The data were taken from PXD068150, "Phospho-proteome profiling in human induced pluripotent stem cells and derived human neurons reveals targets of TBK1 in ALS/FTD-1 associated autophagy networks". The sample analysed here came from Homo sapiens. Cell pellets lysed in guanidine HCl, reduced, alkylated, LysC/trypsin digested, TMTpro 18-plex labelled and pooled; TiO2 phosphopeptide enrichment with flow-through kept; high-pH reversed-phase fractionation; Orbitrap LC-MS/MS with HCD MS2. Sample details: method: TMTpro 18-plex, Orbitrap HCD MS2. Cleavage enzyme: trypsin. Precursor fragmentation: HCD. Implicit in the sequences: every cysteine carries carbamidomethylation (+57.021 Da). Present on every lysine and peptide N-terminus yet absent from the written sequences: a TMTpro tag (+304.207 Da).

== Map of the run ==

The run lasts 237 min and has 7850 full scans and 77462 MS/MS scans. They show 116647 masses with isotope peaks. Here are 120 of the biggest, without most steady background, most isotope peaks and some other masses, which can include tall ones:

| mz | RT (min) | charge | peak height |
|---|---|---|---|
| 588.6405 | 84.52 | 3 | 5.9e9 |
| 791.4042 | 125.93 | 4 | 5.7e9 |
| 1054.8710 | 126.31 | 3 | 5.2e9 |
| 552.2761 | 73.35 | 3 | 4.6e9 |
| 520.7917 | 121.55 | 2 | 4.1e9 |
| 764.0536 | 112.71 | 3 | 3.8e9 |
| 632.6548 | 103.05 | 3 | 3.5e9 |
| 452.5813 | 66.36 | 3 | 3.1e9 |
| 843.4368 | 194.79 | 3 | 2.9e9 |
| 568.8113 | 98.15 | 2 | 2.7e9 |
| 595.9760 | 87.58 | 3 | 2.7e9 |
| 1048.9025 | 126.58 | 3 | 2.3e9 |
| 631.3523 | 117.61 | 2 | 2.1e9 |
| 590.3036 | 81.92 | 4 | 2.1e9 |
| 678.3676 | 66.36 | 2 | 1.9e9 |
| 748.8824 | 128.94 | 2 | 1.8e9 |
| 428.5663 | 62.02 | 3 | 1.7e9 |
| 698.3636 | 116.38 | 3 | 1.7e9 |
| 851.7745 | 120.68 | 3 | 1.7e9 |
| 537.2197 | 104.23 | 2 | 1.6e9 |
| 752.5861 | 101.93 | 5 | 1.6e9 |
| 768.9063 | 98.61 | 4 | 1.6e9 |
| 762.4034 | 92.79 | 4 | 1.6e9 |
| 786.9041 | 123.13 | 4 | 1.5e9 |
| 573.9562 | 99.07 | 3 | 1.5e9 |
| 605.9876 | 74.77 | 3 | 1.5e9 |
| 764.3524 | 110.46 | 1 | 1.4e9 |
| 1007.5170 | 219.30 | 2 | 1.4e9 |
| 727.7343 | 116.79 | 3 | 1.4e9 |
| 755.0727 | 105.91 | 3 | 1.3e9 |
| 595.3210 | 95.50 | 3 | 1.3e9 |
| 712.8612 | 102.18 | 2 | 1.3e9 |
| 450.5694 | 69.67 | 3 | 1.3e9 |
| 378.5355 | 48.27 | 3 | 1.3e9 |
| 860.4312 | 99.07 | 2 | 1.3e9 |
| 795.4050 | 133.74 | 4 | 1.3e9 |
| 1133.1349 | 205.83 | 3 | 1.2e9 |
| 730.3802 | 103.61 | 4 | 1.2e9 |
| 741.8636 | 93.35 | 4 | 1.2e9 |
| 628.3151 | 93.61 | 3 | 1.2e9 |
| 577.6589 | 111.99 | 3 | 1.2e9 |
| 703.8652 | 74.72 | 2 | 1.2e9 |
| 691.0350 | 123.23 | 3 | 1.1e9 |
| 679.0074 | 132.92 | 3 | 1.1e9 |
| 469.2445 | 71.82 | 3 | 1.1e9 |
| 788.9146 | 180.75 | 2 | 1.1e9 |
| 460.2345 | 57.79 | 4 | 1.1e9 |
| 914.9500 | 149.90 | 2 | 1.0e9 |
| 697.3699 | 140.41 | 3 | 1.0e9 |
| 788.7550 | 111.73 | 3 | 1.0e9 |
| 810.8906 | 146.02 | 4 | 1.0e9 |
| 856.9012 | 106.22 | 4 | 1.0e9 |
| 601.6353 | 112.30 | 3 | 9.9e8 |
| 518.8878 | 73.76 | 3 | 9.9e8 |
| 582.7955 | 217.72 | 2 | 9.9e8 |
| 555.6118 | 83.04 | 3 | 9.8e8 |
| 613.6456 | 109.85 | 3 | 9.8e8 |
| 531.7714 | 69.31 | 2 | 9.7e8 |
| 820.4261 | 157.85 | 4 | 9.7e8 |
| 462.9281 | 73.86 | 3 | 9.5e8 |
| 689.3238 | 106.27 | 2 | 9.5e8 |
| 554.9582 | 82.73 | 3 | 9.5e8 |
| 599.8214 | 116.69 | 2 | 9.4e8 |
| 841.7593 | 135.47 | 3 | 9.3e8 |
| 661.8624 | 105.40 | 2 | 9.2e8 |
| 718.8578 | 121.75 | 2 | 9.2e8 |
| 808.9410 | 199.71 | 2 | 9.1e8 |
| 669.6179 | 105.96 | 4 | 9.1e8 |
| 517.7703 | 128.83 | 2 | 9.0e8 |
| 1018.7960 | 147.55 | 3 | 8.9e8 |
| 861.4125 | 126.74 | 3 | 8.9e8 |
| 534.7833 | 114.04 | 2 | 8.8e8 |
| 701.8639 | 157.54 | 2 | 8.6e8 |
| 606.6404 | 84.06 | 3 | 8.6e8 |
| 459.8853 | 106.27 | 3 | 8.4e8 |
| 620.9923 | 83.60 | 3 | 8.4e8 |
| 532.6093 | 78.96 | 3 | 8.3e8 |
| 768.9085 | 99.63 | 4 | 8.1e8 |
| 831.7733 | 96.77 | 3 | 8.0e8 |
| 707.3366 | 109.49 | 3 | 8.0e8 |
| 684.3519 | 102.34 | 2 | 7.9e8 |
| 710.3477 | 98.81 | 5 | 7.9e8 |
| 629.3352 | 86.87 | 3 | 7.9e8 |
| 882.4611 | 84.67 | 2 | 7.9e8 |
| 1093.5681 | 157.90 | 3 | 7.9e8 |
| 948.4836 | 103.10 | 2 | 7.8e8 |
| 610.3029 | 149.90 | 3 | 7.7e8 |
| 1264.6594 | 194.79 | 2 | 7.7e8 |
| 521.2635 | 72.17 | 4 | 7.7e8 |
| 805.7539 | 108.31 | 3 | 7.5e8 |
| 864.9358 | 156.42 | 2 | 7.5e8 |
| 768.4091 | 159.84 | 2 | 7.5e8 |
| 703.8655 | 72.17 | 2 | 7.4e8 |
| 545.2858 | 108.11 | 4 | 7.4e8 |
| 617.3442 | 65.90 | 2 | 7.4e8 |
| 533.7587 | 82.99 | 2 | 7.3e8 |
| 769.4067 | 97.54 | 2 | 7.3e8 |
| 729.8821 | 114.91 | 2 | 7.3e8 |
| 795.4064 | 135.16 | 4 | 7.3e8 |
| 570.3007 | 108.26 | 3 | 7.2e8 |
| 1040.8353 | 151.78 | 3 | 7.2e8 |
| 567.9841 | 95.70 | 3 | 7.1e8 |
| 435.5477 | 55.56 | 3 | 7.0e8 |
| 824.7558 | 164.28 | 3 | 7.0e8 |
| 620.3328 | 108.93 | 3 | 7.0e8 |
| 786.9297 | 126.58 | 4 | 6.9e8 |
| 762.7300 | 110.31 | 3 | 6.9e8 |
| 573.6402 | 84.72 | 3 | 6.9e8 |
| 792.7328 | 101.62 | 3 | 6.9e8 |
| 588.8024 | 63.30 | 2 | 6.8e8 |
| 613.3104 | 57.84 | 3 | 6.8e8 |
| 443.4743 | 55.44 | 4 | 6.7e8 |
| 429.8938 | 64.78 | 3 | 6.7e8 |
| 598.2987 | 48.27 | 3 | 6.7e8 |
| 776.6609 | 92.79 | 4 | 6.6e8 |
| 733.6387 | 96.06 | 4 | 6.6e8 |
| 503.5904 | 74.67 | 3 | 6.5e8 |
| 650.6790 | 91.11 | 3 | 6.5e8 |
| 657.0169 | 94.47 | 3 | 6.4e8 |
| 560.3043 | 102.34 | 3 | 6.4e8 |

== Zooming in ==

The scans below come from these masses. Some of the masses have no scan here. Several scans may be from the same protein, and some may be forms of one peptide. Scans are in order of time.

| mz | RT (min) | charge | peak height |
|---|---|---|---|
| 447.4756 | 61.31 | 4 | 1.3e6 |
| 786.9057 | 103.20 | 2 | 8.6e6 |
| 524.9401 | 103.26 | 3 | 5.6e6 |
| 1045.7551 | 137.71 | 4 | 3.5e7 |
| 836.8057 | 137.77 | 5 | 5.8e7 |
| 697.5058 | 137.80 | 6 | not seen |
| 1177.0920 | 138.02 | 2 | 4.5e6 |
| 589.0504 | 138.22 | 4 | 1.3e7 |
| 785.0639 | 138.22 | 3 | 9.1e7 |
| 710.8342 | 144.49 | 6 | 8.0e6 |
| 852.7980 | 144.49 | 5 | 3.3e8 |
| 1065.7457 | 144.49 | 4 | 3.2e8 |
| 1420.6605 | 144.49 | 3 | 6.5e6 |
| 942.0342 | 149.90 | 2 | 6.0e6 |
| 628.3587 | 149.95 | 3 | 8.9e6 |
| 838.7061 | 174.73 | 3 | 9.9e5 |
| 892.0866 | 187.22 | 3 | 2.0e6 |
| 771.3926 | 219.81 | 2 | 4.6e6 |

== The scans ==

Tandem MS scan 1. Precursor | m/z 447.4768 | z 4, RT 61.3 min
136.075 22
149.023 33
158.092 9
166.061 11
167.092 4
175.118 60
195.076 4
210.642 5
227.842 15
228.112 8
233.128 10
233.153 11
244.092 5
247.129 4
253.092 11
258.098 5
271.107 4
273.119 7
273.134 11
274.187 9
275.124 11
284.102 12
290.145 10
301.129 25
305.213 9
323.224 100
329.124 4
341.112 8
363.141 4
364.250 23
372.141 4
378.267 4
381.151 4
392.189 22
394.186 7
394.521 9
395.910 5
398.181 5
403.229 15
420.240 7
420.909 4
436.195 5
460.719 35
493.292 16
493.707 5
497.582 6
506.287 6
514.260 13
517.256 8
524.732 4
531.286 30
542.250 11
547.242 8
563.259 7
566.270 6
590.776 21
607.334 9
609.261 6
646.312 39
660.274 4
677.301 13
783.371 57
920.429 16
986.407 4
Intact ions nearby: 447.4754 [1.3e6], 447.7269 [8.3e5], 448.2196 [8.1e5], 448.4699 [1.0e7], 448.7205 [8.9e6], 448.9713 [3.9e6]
Annotated peaks: 136.075 immonium Y | 158.092 y1-NH3 | 175.118 y1 | 244.092 int. DQ | 247.129 int. HH-CO | 253.092 int. HD | 273.119 y2-NH3 | 273.134 int. YH-CO | 275.124 int. HH | 290.145 y2 | 301.129 int. YH | 305.213 intact tag | 378.267 a1 | 381.151 int. HDQ | 392.189 y6++ | 394.186 y9+++ | 394.521 y9+++ isotope | 398.181 int. PYH | 403.229 y3 | 460.719 y7++ | 493.292 b2 | 514.260 y4-NH3 | 531.286 y4 | 542.250 y8++ | 590.776 y9++ | 607.334 b3 | 646.312 y5 | 783.371 y6 | 920.429 y7
Putative peptide: TSNPYHHDQLDR, very strong, 99%
From: Cyclin-dependent kinase 8 (CDK8, P49336)

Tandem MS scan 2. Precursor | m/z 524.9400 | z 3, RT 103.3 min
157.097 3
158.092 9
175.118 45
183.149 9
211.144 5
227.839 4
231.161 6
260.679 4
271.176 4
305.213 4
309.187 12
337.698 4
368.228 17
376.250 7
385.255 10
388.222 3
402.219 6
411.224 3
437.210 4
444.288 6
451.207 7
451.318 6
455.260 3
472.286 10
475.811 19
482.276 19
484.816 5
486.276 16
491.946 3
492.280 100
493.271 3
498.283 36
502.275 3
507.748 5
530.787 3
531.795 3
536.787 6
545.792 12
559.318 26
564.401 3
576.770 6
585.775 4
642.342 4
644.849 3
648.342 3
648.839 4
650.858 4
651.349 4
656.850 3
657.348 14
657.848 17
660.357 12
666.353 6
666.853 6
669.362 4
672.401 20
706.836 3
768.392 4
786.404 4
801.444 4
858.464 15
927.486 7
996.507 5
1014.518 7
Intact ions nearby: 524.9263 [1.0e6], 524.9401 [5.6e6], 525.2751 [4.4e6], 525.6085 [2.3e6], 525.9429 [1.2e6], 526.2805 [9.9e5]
Annotated peaks: 158.092 y1-NH3 | 175.118 y1 | 183.149 int. PL-CO | 211.144 int. PL | 231.161 b1++ | 271.176 y2-NH3 | 305.213 intact tag | 309.187 b3-H3PO4++ | 337.698 b4-H3PO4++ | 368.228 y3-NH3 | 385.255 y3 | 402.219 b5-H3PO4++ | 451.207 b5++ | 455.260 y4-NH3 | 472.286 y4 | 492.280 p-H3PO4+++ | 502.275 b7-H3PO4++ | 507.748 b6++ | 545.792 b8-H3PO4++ | 559.318 y5 | 585.775 b8-H2O++ | 650.858 b10-H3PO4++ | 672.401 y6 | 801.444 y7 | 858.464 y8 | 927.486 y9-H3PO4 | 1014.518 y10-H3PO4
Putative peptide: RSS[Phospho]GELSSPLR, strong, 85%; or RS[Phospho]SGELSSPLR, very weak, 10%
From: Scavenger receptor class F member 1 (SCARF1, Q14162)

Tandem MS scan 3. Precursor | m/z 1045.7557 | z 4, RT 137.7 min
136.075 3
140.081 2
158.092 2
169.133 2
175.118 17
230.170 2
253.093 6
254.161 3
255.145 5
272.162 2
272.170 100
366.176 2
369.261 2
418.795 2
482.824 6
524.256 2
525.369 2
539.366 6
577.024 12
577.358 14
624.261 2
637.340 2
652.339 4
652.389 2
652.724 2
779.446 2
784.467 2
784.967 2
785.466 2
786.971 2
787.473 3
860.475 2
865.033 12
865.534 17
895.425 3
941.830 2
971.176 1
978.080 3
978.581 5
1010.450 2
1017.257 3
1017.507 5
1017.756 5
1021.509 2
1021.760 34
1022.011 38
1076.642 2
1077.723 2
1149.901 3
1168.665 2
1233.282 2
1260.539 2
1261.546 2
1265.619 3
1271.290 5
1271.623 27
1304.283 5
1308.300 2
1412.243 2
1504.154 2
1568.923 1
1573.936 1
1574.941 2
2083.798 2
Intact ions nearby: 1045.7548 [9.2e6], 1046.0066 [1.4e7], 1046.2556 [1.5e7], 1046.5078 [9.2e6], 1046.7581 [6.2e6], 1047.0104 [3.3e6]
Annotated peaks: 136.075 immonium Y | 158.092 y1-NH3 | 175.118 y1 | 253.093 int. HD | 254.161 y2-H2O | 255.145 y2-NH3 | 272.170 y2 | 366.176 int. IHD | 369.261 b1++ | 418.795 b2++ | 482.824 b3++ | 524.256 y4 | 539.366 b4++ | 577.024 b10+++ | 577.358 b10+++ isotope | 637.340 y5 | 652.339 int. PVSRPD | 652.389 b12+++ | 652.724 b12+++ isotope | 865.033 b10++ | 865.534 b10++ isotope | 895.425 y7 | 978.080 b12++ | 978.581 b12++ isotope | 1010.450 y8 | 1077.723 b4 | 1260.539 y10 | 1261.546 y10 isotope
Putative peptide: KVQIPVSRPDPEPVS[Phospho]DNEEDSYDEEIHDPR, moderate, 80%; or anything else, very weak, 20%
From: Tight junction protein 1 (TJP1, Q07157), if the peptide is right

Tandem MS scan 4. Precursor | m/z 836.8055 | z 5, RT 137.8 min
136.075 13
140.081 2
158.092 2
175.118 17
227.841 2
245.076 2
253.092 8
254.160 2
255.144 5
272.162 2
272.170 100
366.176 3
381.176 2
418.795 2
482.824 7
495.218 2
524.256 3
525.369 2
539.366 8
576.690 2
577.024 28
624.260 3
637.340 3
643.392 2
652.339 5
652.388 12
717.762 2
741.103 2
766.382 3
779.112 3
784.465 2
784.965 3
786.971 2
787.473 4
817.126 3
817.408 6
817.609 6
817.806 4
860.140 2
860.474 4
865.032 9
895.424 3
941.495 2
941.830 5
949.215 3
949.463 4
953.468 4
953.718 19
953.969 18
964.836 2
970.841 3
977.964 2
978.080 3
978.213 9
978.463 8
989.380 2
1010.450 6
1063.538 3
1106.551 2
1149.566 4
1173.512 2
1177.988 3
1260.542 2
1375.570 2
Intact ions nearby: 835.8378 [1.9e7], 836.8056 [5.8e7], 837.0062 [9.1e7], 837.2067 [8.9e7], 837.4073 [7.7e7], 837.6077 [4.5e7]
Annotated peaks: 136.075 immonium Y | 158.092 y1-NH3 | 175.118 y1 | 245.076 int. ED | 253.092 int. HD | 254.160 y2-H2O | 255.144 y2-NH3 | 272.170 y2 | 366.176 int. IHD | 418.795 b2++ | 482.824 b3++ | 495.218 int. EIHD | 524.256 y4 | 539.366 b4++ | 577.024 b10+++ | 637.340 y5 | 652.339 int. PVSRPD | 652.388 b12+++ | 717.762 b14+++ | 766.382 y6 | 865.032 b10++ | 895.424 y7 | 978.080 b12++ | 1010.450 y8 | 1173.512 y9 | 1260.542 y10 | 1375.570 y11
Putative peptide: KVQIPVSRPDPEPVS[Phospho]DNEEDSYDEEIHDPR, very strong, 98%
From: Tight junction protein 1 (TJP1, Q07157)

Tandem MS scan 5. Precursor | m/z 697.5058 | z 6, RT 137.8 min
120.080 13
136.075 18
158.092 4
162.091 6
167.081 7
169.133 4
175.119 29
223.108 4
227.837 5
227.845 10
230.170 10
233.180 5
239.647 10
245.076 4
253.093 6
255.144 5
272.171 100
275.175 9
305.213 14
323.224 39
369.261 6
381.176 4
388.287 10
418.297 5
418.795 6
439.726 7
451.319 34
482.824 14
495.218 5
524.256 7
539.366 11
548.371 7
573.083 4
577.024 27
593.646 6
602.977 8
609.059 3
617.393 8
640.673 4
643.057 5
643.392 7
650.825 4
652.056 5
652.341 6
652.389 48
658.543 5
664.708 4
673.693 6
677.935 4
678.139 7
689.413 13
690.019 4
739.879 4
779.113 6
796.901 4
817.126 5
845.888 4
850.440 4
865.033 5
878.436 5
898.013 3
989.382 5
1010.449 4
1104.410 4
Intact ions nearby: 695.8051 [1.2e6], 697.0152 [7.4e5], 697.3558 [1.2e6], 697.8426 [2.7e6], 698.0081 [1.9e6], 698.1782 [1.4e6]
Annotated peaks: 136.075 immonium Y | 158.092 y1-NH3 | 175.119 y1 | 245.076 int. ED | 253.093 int. HD | 255.144 y2-NH3 | 272.171 y2 | 305.213 intact tag | 369.261 b1++ | 418.795 b2++ | 482.824 b3++ | 495.218 int. EIHD | 524.256 y4 | 539.366 b4++ | 577.024 b10+++ | 652.341 int. PVSRPD | 652.389 b12+++ | 865.033 b10++ | 1010.449 y8
Putative peptide: KVQIPVSRPDPEPVSDNEEDSY[Phospho]DEEIHDPR, weak, 40%; or KVQIPVSRPDPEPVS[Phospho]DNEEDSYDEEIHDPR, very weak, 30%; or KVQIPVSRPDPEPVSDNEEDS[Phospho]YDEEIHDPR, very weak, 15%; or anything else, very weak, 15%
From: Tight junction protein 1 (TJP1, Q07157)

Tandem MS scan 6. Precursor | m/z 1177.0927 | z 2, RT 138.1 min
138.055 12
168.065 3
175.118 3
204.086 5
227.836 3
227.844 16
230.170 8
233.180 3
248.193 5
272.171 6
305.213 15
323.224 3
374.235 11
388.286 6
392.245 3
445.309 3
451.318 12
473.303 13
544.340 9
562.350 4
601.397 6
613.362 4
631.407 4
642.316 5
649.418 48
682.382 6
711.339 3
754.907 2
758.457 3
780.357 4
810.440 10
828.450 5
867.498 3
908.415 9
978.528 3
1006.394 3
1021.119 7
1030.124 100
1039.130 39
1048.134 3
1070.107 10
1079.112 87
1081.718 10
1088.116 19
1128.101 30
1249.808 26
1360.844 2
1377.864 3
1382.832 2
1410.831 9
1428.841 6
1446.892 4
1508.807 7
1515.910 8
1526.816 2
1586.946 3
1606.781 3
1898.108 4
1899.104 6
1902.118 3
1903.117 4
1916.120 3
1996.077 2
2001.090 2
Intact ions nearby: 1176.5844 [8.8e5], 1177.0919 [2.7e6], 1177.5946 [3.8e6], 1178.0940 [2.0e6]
Annotated peaks: 305.213 intact tag | 451.318 y1 | 473.303 b2-H3PO4 | 544.340 b3-H3PO4 | 601.397 int. PAK | 631.407 y3-H2O | 642.316 b3 | 649.418 y3 | 711.339 b4-H3PO4 | 1006.394 b6-H3PO4 | 1081.718 y4 | 1128.101 p-H3PO4++ | 1249.808 y6 | 1360.844 y7-NH3 | 1377.864 y7 | 1446.892 y8-H3PO4 | 1606.781 b9-H3PO4
Putative peptide: S[Phospho]VAS[Phospho]S[Phospho]QPAKPTK, strong, 95%
From: Tight junction protein 1 (TJP1, Q07157)

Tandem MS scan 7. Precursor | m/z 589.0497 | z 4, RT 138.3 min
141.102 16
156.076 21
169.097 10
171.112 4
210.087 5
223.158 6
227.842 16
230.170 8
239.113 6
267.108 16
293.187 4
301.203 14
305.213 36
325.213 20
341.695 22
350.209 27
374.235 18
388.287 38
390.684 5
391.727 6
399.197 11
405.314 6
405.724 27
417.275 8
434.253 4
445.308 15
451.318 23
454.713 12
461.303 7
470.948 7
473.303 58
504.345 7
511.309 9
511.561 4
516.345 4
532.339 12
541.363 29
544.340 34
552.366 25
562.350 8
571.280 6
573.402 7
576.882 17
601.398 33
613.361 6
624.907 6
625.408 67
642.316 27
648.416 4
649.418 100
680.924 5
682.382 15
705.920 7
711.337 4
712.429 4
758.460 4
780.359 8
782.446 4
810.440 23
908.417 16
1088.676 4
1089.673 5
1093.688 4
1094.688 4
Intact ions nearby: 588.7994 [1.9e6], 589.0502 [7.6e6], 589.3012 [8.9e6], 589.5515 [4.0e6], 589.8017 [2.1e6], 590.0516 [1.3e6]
The same neutral mass as scan 6, at another charge and at about the same time. Recurring here: that scan's b3, y1 and y3.
Annotated peaks: 141.102 int. PA-CO | 169.097 int. PA | 171.112 int. VA | 305.213 intact tag | 325.213 y3++ | 417.275 y6+++ | 451.318 y1 | 473.303 b2-H3PO4 | 504.345 int. AK | 541.363 y4++ | 544.340 b3-H3PO4 | 552.366 y2 | 571.280 b2 | 576.882 y5++ | 601.398 int. PAK | 625.408 y6++ | 642.316 b3 | 649.418 y3 | 680.924 y7-NH3++ | 711.337 b4-H3PO4
Putative peptide: S[Phospho]VAS[Phospho]S[Phospho]QPAKPTK, very strong, 99%
From: Tight junction protein 1 (TJP1, Q07157)

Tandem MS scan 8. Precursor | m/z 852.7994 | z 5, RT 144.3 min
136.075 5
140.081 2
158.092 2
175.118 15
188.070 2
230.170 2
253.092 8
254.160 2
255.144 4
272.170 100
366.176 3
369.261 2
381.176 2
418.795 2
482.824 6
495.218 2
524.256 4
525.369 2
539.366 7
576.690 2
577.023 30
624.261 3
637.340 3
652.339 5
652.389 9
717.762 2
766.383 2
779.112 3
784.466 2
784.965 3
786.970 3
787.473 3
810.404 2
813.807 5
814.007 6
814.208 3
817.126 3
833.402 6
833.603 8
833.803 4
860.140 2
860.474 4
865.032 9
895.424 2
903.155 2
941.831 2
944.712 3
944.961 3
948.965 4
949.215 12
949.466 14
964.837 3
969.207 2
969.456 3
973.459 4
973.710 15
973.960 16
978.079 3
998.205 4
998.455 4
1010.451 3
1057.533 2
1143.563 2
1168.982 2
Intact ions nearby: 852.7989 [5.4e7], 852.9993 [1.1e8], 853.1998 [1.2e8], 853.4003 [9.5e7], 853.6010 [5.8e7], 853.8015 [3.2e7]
Relative to scan 4, the neutral mass is about 79.97 Da heavier. Shared peaks include that scan's b14+++, y1, y2, y4, y5, y6, y7 and y8.
Annotated peaks: 136.075 immonium Y | 158.092 y1-NH3 | 175.118 y1 | 253.092 int. HD | 254.160 y2-H2O | 255.144 y2-NH3 | 272.170 y2 | 366.176 int. IHD | 369.261 b1++ | 418.795 b2++ | 482.824 b3++ | 495.218 int. EIHD | 524.256 y4 | 539.366 b4++ | 577.023 b10+++ | 637.340 y5 | 652.339 int. PVSRPD | 652.389 b12+++ | 717.762 b14+++ | 766.383 y6 | 865.032 b10++ | 895.424 y7 | 978.079 b12++ | 1010.451 y8
Putative peptide: KVQIPVSRPDPEPVS[Phospho]DNEEDS[Phospho]YDEEIHDPR, weak, 50%; or KVQIPVSRPDPEPVS[Phospho]DNEEDSY[Phospho]DEEIHDPR, very weak, 20%; or KVQIPVSRPDPEPVSDNEEDS[Phospho]Y[Phospho]DEEIHDPR, very weak, 15%
From: Tight junction protein 1 (TJP1, Q07157)

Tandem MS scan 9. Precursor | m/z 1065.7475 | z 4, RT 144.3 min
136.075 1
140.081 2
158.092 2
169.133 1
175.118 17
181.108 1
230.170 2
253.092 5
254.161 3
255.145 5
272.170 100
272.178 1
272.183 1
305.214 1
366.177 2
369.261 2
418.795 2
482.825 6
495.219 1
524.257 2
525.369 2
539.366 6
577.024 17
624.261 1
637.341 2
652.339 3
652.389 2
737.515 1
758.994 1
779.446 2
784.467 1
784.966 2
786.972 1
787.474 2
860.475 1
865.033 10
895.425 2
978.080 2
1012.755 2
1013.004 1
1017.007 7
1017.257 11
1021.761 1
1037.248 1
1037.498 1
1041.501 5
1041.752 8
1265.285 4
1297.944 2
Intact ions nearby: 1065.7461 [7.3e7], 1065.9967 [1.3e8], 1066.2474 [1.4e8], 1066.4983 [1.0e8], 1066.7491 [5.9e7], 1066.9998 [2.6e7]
Compared with scan 4, the neutral mass is about 79.97 Da heavier. Shared peaks include scan 4's b10+++, b12++, b12+++, y1, y2, y4, y5 and y7.
Annotated peaks: 136.075 immonium Y | 158.092 y1-NH3 | 175.118 y1 | 253.092 int. HD | 254.161 y2-H2O | 255.145 y2-NH3 | 272.170 y2 | 305.214 intact tag | 366.177 int. IHD | 369.261 b1++ | 418.795 b2++ | 482.825 b3++ | 495.219 int. EIHD | 524.257 y4 | 539.366 b4++ | 577.024 b10+++ | 637.341 y5 | 652.339 int. PVSRPD | 652.389 b12+++ | 737.515 b1 | 758.994 b8++ | 865.033 b10++ | 895.425 y7 | 978.080 b12++
Putative peptide: KVQIPVSRPDPEPVS[Phospho]DNEEDS[Phospho]YDEEIHDPR, weak, 50%; or KVQIPVSRPDPEPVS[Phospho]DNEEDSY[Phospho]DEEIHDPR, very weak, 20%; or KVQIPVSRPDPEPVSDNEEDS[Phospho]Y[Phospho]DEEIHDPR, very weak, 15%
From: Tight junction protein 1 (TJP1, Q07157)

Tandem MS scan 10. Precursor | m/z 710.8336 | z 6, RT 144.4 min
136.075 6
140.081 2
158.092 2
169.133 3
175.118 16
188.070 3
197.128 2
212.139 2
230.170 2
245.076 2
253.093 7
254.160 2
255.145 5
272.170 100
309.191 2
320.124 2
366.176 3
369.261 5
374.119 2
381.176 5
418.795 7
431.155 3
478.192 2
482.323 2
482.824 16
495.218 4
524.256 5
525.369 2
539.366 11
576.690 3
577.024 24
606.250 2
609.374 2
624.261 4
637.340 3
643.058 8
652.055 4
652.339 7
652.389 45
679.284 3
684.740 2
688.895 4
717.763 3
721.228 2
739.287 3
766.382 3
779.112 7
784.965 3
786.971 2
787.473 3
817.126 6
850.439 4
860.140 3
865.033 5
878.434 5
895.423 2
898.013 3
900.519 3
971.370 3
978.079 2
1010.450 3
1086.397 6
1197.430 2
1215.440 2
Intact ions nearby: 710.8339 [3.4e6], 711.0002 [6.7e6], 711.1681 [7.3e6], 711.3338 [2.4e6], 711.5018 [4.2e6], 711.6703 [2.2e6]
Compared with scan 4, the neutral mass is about 79.97 Da heavier. Recurring here: that scan's b14+++, y1, y2, y4, y5, y6, y7 and y8.
Annotated peaks: 136.075 immonium Y | 158.092 y1-NH3 | 169.133 int. PV-CO | 175.118 y1 | 197.128 int. PV | 245.076 int. ED | 253.093 int. HD | 254.160 y2-H2O | 255.145 y2-NH3 | 272.170 y2 | 366.176 int. IHD | 369.261 b1++ | 374.119 int. EED | 418.795 b2++ | 482.824 b3++ | 495.218 int. EIHD | 524.256 y4 | 539.366 b4++ | 577.024 b10+++ | 609.374 b11+++ | 637.340 y5 | 652.339 int. PVSRPD | 652.389 b12+++ | 679.284 y11-H3PO4++ | 684.740 b13+++ | 717.763 b14+++ | 766.382 y6 | 865.033 b10++ | 895.423 y7 | 978.079 b12++ | 1010.450 y8
Putative peptide: KVQIPVSRPDPEPVS[Phospho]DNEEDS[Phospho]YDEEIHDPR, strong, 85%; or KVQIPVSRPDPEPVS[Phospho]DNEEDSY[Phospho]DEEIHDPR, very weak, 5%; or KVQIPVSRPDPEPVSDNEEDS[Phospho]Y[Phospho]DEEIHDPR, very weak, 5%
From: Tight junction protein 1 (TJP1, Q07157)

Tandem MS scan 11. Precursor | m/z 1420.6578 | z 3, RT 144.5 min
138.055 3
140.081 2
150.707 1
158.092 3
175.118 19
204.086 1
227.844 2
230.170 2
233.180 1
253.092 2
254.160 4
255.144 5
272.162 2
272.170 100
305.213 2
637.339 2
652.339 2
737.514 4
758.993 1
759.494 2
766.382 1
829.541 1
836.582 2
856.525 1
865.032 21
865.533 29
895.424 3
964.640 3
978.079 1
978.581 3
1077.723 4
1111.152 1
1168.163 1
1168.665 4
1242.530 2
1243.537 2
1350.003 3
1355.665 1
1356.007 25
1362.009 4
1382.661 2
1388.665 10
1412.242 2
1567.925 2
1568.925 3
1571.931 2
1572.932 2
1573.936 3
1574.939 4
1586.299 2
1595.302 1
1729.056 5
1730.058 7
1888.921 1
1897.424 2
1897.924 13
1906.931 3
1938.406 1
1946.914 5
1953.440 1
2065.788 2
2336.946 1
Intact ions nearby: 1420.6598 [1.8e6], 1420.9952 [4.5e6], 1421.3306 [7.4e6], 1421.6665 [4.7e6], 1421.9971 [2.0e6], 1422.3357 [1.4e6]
Same neutral mass as scan 10, at another charge and at about the same time. Recurring here: scan 10's b10++, b12++, y1, y2, y5, y6 and y7.
Annotated peaks: 158.092 y1-NH3 | 175.118 y1 | 253.092 int. HD | 254.160 y2-H2O | 255.144 y2-NH3 | 272.170 y2 | 305.213 intact tag | 637.339 y5 | 652.339 int. PVSRPD | 737.514 b1 | 758.993 b8++ | 759.494 b8++ isotope | 766.382 y6 | 836.582 b2 | 856.525 b10-NH3++ | 865.032 b10++ | 865.533 b10++ isotope | 895.424 y7 | 964.640 b3 | 978.079 b12++ | 978.581 b12++ isotope | 1077.723 b4 | 1168.163 b16-H3PO4++ | 1242.530 y10-H3PO4 | 1243.537 y10-H3PO4 isotope | 1729.056 b10 | 1730.058 b10 isotope
Putative peptide: KVQIPVSRPDPEPVS[Phospho]DNEEDS[Phospho]YDEEIHDPR, strong, 90%
From: Tight junction protein 1 (TJP1, Q07157)

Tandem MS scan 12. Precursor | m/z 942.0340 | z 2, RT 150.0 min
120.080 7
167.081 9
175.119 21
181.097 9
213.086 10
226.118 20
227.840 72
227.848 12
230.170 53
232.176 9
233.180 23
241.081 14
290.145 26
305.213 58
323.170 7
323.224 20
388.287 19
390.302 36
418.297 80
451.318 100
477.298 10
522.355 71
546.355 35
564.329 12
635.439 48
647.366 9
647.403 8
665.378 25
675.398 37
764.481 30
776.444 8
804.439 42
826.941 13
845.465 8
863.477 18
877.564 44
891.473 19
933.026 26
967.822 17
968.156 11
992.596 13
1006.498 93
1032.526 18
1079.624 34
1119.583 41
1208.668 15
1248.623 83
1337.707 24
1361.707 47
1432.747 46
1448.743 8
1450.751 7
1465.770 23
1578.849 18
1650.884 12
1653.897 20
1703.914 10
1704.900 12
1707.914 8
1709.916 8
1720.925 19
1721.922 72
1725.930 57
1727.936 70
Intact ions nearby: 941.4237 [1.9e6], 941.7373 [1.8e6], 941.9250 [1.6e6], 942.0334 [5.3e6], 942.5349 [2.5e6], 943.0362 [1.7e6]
Annotated peaks: 305.213 intact tag | 390.302 a1 | 418.297 b1 | 451.318 y1 | 522.355 y2 | 546.355 b2 | 635.439 y3 | 647.403 a3 | 675.398 b3 | 764.481 y4 | 776.444 a4 | 804.439 b4 | 863.477 a5 | 877.564 y5 | 891.473 b5 | 933.026 p-H2O++ | 992.596 y6 | 1006.498 b6 | 1079.624 y7 | 1119.583 b7 | 1208.668 y8 | 1248.623 b8 | 1337.707 y9 | 1361.707 b9 | 1432.747 b10 | 1448.743 y10-NH3 | 1465.770 y10
Putative peptide: LQEESDLELAK, very strong, 99%
From: Eukaryotic translation initiation factor 3 subunit J (EIF3J, O75822)

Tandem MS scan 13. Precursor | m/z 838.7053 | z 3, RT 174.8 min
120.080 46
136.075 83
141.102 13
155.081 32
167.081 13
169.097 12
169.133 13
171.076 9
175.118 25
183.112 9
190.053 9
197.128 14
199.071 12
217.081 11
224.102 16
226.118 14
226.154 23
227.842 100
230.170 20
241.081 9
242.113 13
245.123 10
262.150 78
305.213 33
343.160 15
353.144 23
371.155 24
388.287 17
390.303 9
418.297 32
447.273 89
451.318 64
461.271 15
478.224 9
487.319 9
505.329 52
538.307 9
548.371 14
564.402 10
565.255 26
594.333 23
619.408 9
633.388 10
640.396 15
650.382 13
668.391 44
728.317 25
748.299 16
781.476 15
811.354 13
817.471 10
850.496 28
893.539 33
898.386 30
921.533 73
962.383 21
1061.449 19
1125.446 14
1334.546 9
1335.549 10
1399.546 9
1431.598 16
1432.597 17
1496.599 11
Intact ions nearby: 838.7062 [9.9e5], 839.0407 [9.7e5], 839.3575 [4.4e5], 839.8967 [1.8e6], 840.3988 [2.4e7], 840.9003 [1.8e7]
Annotated peaks: 136.075 immonium Y | 175.118 y1 | 224.102 int. PGS-H2O | 226.118 int. APG | 242.113 int. PGS | 245.123 y2-NH3 | 262.150 y2 | 305.213 intact tag | 371.155 int. PGSE | 390.303 a1 | 418.297 b1 | 478.224 y4 | 487.319 b2-H2O | 505.329 b2 | 565.255 y5 | 640.396 a3 | 650.382 b3-H2O | 668.391 b3 | 728.317 y6 | 748.299 y13++ | 781.476 b4 | 811.354 y7-CH4SO | 850.496 b5-H3PO4 | 898.386 y8-CH4SO | 921.533 b6-H3PO4 | 962.383 y8 | 1061.449 y9-CH4SO | 1125.446 y9 | 1334.546 y12-CH4SO | 1335.549 y12-CH4SO isotope | 1431.598 y13-CH4SO | 1432.597 y13-CH4SO isotope
Putative peptide: LSYLS[Phospho]APGSEYSM[Oxidation]YSTDSR, very strong, 99%
From: Tight junction protein 1 (TJP1, Q07157)

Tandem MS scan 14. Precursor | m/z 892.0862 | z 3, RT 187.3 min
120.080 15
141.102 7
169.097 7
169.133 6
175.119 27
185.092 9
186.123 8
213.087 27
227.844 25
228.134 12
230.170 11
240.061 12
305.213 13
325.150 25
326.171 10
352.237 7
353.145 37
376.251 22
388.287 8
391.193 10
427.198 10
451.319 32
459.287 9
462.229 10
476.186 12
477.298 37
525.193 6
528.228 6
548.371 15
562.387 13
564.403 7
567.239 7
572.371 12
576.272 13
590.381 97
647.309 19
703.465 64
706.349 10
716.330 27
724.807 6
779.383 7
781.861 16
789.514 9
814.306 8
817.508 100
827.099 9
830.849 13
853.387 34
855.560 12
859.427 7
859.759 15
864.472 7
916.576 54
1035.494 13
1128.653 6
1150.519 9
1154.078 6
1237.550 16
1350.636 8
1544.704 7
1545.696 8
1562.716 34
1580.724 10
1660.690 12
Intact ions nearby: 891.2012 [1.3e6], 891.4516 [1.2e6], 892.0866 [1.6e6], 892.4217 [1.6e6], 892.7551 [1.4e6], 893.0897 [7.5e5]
Annotated peaks: 175.119 y1 | 185.092 int. PD-CO | 213.087 int. PD | 228.134 int. LN | 305.213 intact tag | 326.171 int. PDL | 376.251 b1 | 391.193 y3 | 427.198 y8-H3PO4++ | 459.287 b2-H2O | 462.229 y4 | 476.186 y8++ | 477.298 b2 | 528.228 int. PDLSD | 562.387 a3 | 567.239 y10-H3PO4++ | 572.371 b3-H2O | 576.272 y5 | 590.381 b3 | 647.309 y6 | 703.465 b4 | 716.330 y7-H3PO4 | 724.807 y13-H3PO4++ | 789.514 a5 | 814.306 y7 | 817.508 b5 | 830.849 y15-H3PO4++ | 853.387 y8-H3PO4 | 859.427 p-H3PO4+++ | 859.759 p-H3PO4+++ isotope | 916.576 b6 | 1128.653 b8 | 1660.690 y15-H3PO4
Putative peptide: ATLLNVPDLSDS[Phospho]IHS[Phospho]ANASER, strong, 95%
From: Tight junction protein 1 (TJP1, Q07157)

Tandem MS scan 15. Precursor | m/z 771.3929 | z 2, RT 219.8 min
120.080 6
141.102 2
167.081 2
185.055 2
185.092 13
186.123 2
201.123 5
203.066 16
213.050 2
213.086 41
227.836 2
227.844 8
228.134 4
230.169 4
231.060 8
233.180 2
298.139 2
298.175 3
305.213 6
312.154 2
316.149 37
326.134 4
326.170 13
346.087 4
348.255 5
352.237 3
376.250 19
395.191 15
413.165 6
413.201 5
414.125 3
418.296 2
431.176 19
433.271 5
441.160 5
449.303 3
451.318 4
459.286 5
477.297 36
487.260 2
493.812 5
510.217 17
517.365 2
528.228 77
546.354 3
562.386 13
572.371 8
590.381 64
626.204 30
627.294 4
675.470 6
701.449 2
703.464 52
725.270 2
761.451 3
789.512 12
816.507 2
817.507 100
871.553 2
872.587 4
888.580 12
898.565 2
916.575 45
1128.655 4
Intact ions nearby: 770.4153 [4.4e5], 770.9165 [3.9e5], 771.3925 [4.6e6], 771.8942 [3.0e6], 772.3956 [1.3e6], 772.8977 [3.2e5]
Against scan 14, this peptide measures about 1132.47 Da lighter. Shared peaks include that scan's b1, b2, b3, b4, b5, b6 and b8.
Annotated peaks: 185.092 int. PD-CO | 203.066 y2-H3PO4 | 213.086 int. PD | 228.134 int. LN | 305.213 intact tag | 312.154 int. VPD | 316.149 y3-H3PO4 | 326.170 int. PDL | 348.255 a1 | 376.250 b1 | 414.125 y3 | 431.176 y4-H3PO4 | 449.303 a2 | 459.286 b2-H2O | 477.297 b2 | 528.228 y5-H3PO4 | 562.386 a3 | 572.371 b3-H2O | 590.381 b3 | 626.204 y5 | 627.294 y6-H3PO4 | 675.470 a4 | 703.464 b4 | 725.270 y6 | 789.512 a5 | 817.507 b5 | 888.580 a6 | 898.565 b6-H2O | 916.575 b6 | 1128.655 b8
Putative peptide: ATLLNVPDLS[Phospho]D, very strong, 99%
From: Tight junction protein 1 (TJP1, Q07157)

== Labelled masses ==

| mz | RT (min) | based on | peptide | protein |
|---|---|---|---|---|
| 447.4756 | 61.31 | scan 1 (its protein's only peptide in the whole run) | TSNPYHHDQLDR | CDK8 (rests on one peptide) |
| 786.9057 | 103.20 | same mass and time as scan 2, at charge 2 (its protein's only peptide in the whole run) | RSS[Phospho]GELSSPLR (site uncertain) | SCARF1 (rests on one peptide) |
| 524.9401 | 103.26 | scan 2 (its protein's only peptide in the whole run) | RSS[Phospho]GELSSPLR (site uncertain) | SCARF1 (rests on one peptide) |
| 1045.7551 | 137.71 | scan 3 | KVQIPVSRPDPEPVS[Phospho]DNEEDSYDEEIHDPR (uncertain) | TJP1, if the peptide is right |
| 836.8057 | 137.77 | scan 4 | KVQIPVSRPDPEPVS[Phospho]DNEEDSYDEEIHDPR | TJP1 |
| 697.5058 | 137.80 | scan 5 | KVQIPVSRPDPEPVSDNEEDSY[Phospho]DEEIHDPR (site uncertain) | TJP1 |
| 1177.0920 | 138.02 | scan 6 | S[Phospho]VAS[Phospho]S[Phospho]QPAKPTK | TJP1 |
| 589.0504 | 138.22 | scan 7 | S[Phospho]VAS[Phospho]S[Phospho]QPAKPTK | TJP1 |
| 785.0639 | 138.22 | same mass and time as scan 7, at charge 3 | S[Phospho]VAS[Phospho]S[Phospho]QPAKPTK | TJP1 |
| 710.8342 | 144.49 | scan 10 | KVQIPVSRPDPEPVS[Phospho]DNEEDS[Phospho]YDEEIHDPR (site uncertain) | TJP1 |
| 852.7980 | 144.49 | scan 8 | KVQIPVSRPDPEPVS[Phospho]DNEEDS[Phospho]YDEEIHDPR (site uncertain) | TJP1 |
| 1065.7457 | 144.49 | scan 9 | KVQIPVSRPDPEPVS[Phospho]DNEEDS[Phospho]YDEEIHDPR (site uncertain) | TJP1 |
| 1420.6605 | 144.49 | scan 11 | KVQIPVSRPDPEPVS[Phospho]DNEEDS[Phospho]YDEEIHDPR | TJP1 |
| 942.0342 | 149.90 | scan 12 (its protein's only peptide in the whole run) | LQEESDLELAK | EIF3J (rests on one peptide) |
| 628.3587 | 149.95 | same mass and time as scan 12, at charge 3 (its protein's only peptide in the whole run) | LQEESDLELAK | EIF3J (rests on one peptide) |
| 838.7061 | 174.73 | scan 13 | LSYLS[Phospho]APGSEYSM[Oxidation]YSTDSR | TJP1 |
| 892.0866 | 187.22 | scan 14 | ATLLNVPDLSDS[Phospho]IHS[Phospho]ANASER | TJP1 |
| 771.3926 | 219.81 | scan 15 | ATLLNVPDLS[Phospho]D | TJP1 |

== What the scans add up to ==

- Scans 4, 5, 6, 7, 8, 9, 10, 11, 13, 14 and 15: 5 peptides of Tight junction protein 1 (TJP1, Q07157). These scans cover residues 111-140, 175-186, 266-286 and 820-838 of its 1748 residues. Scan 3 may belong here too.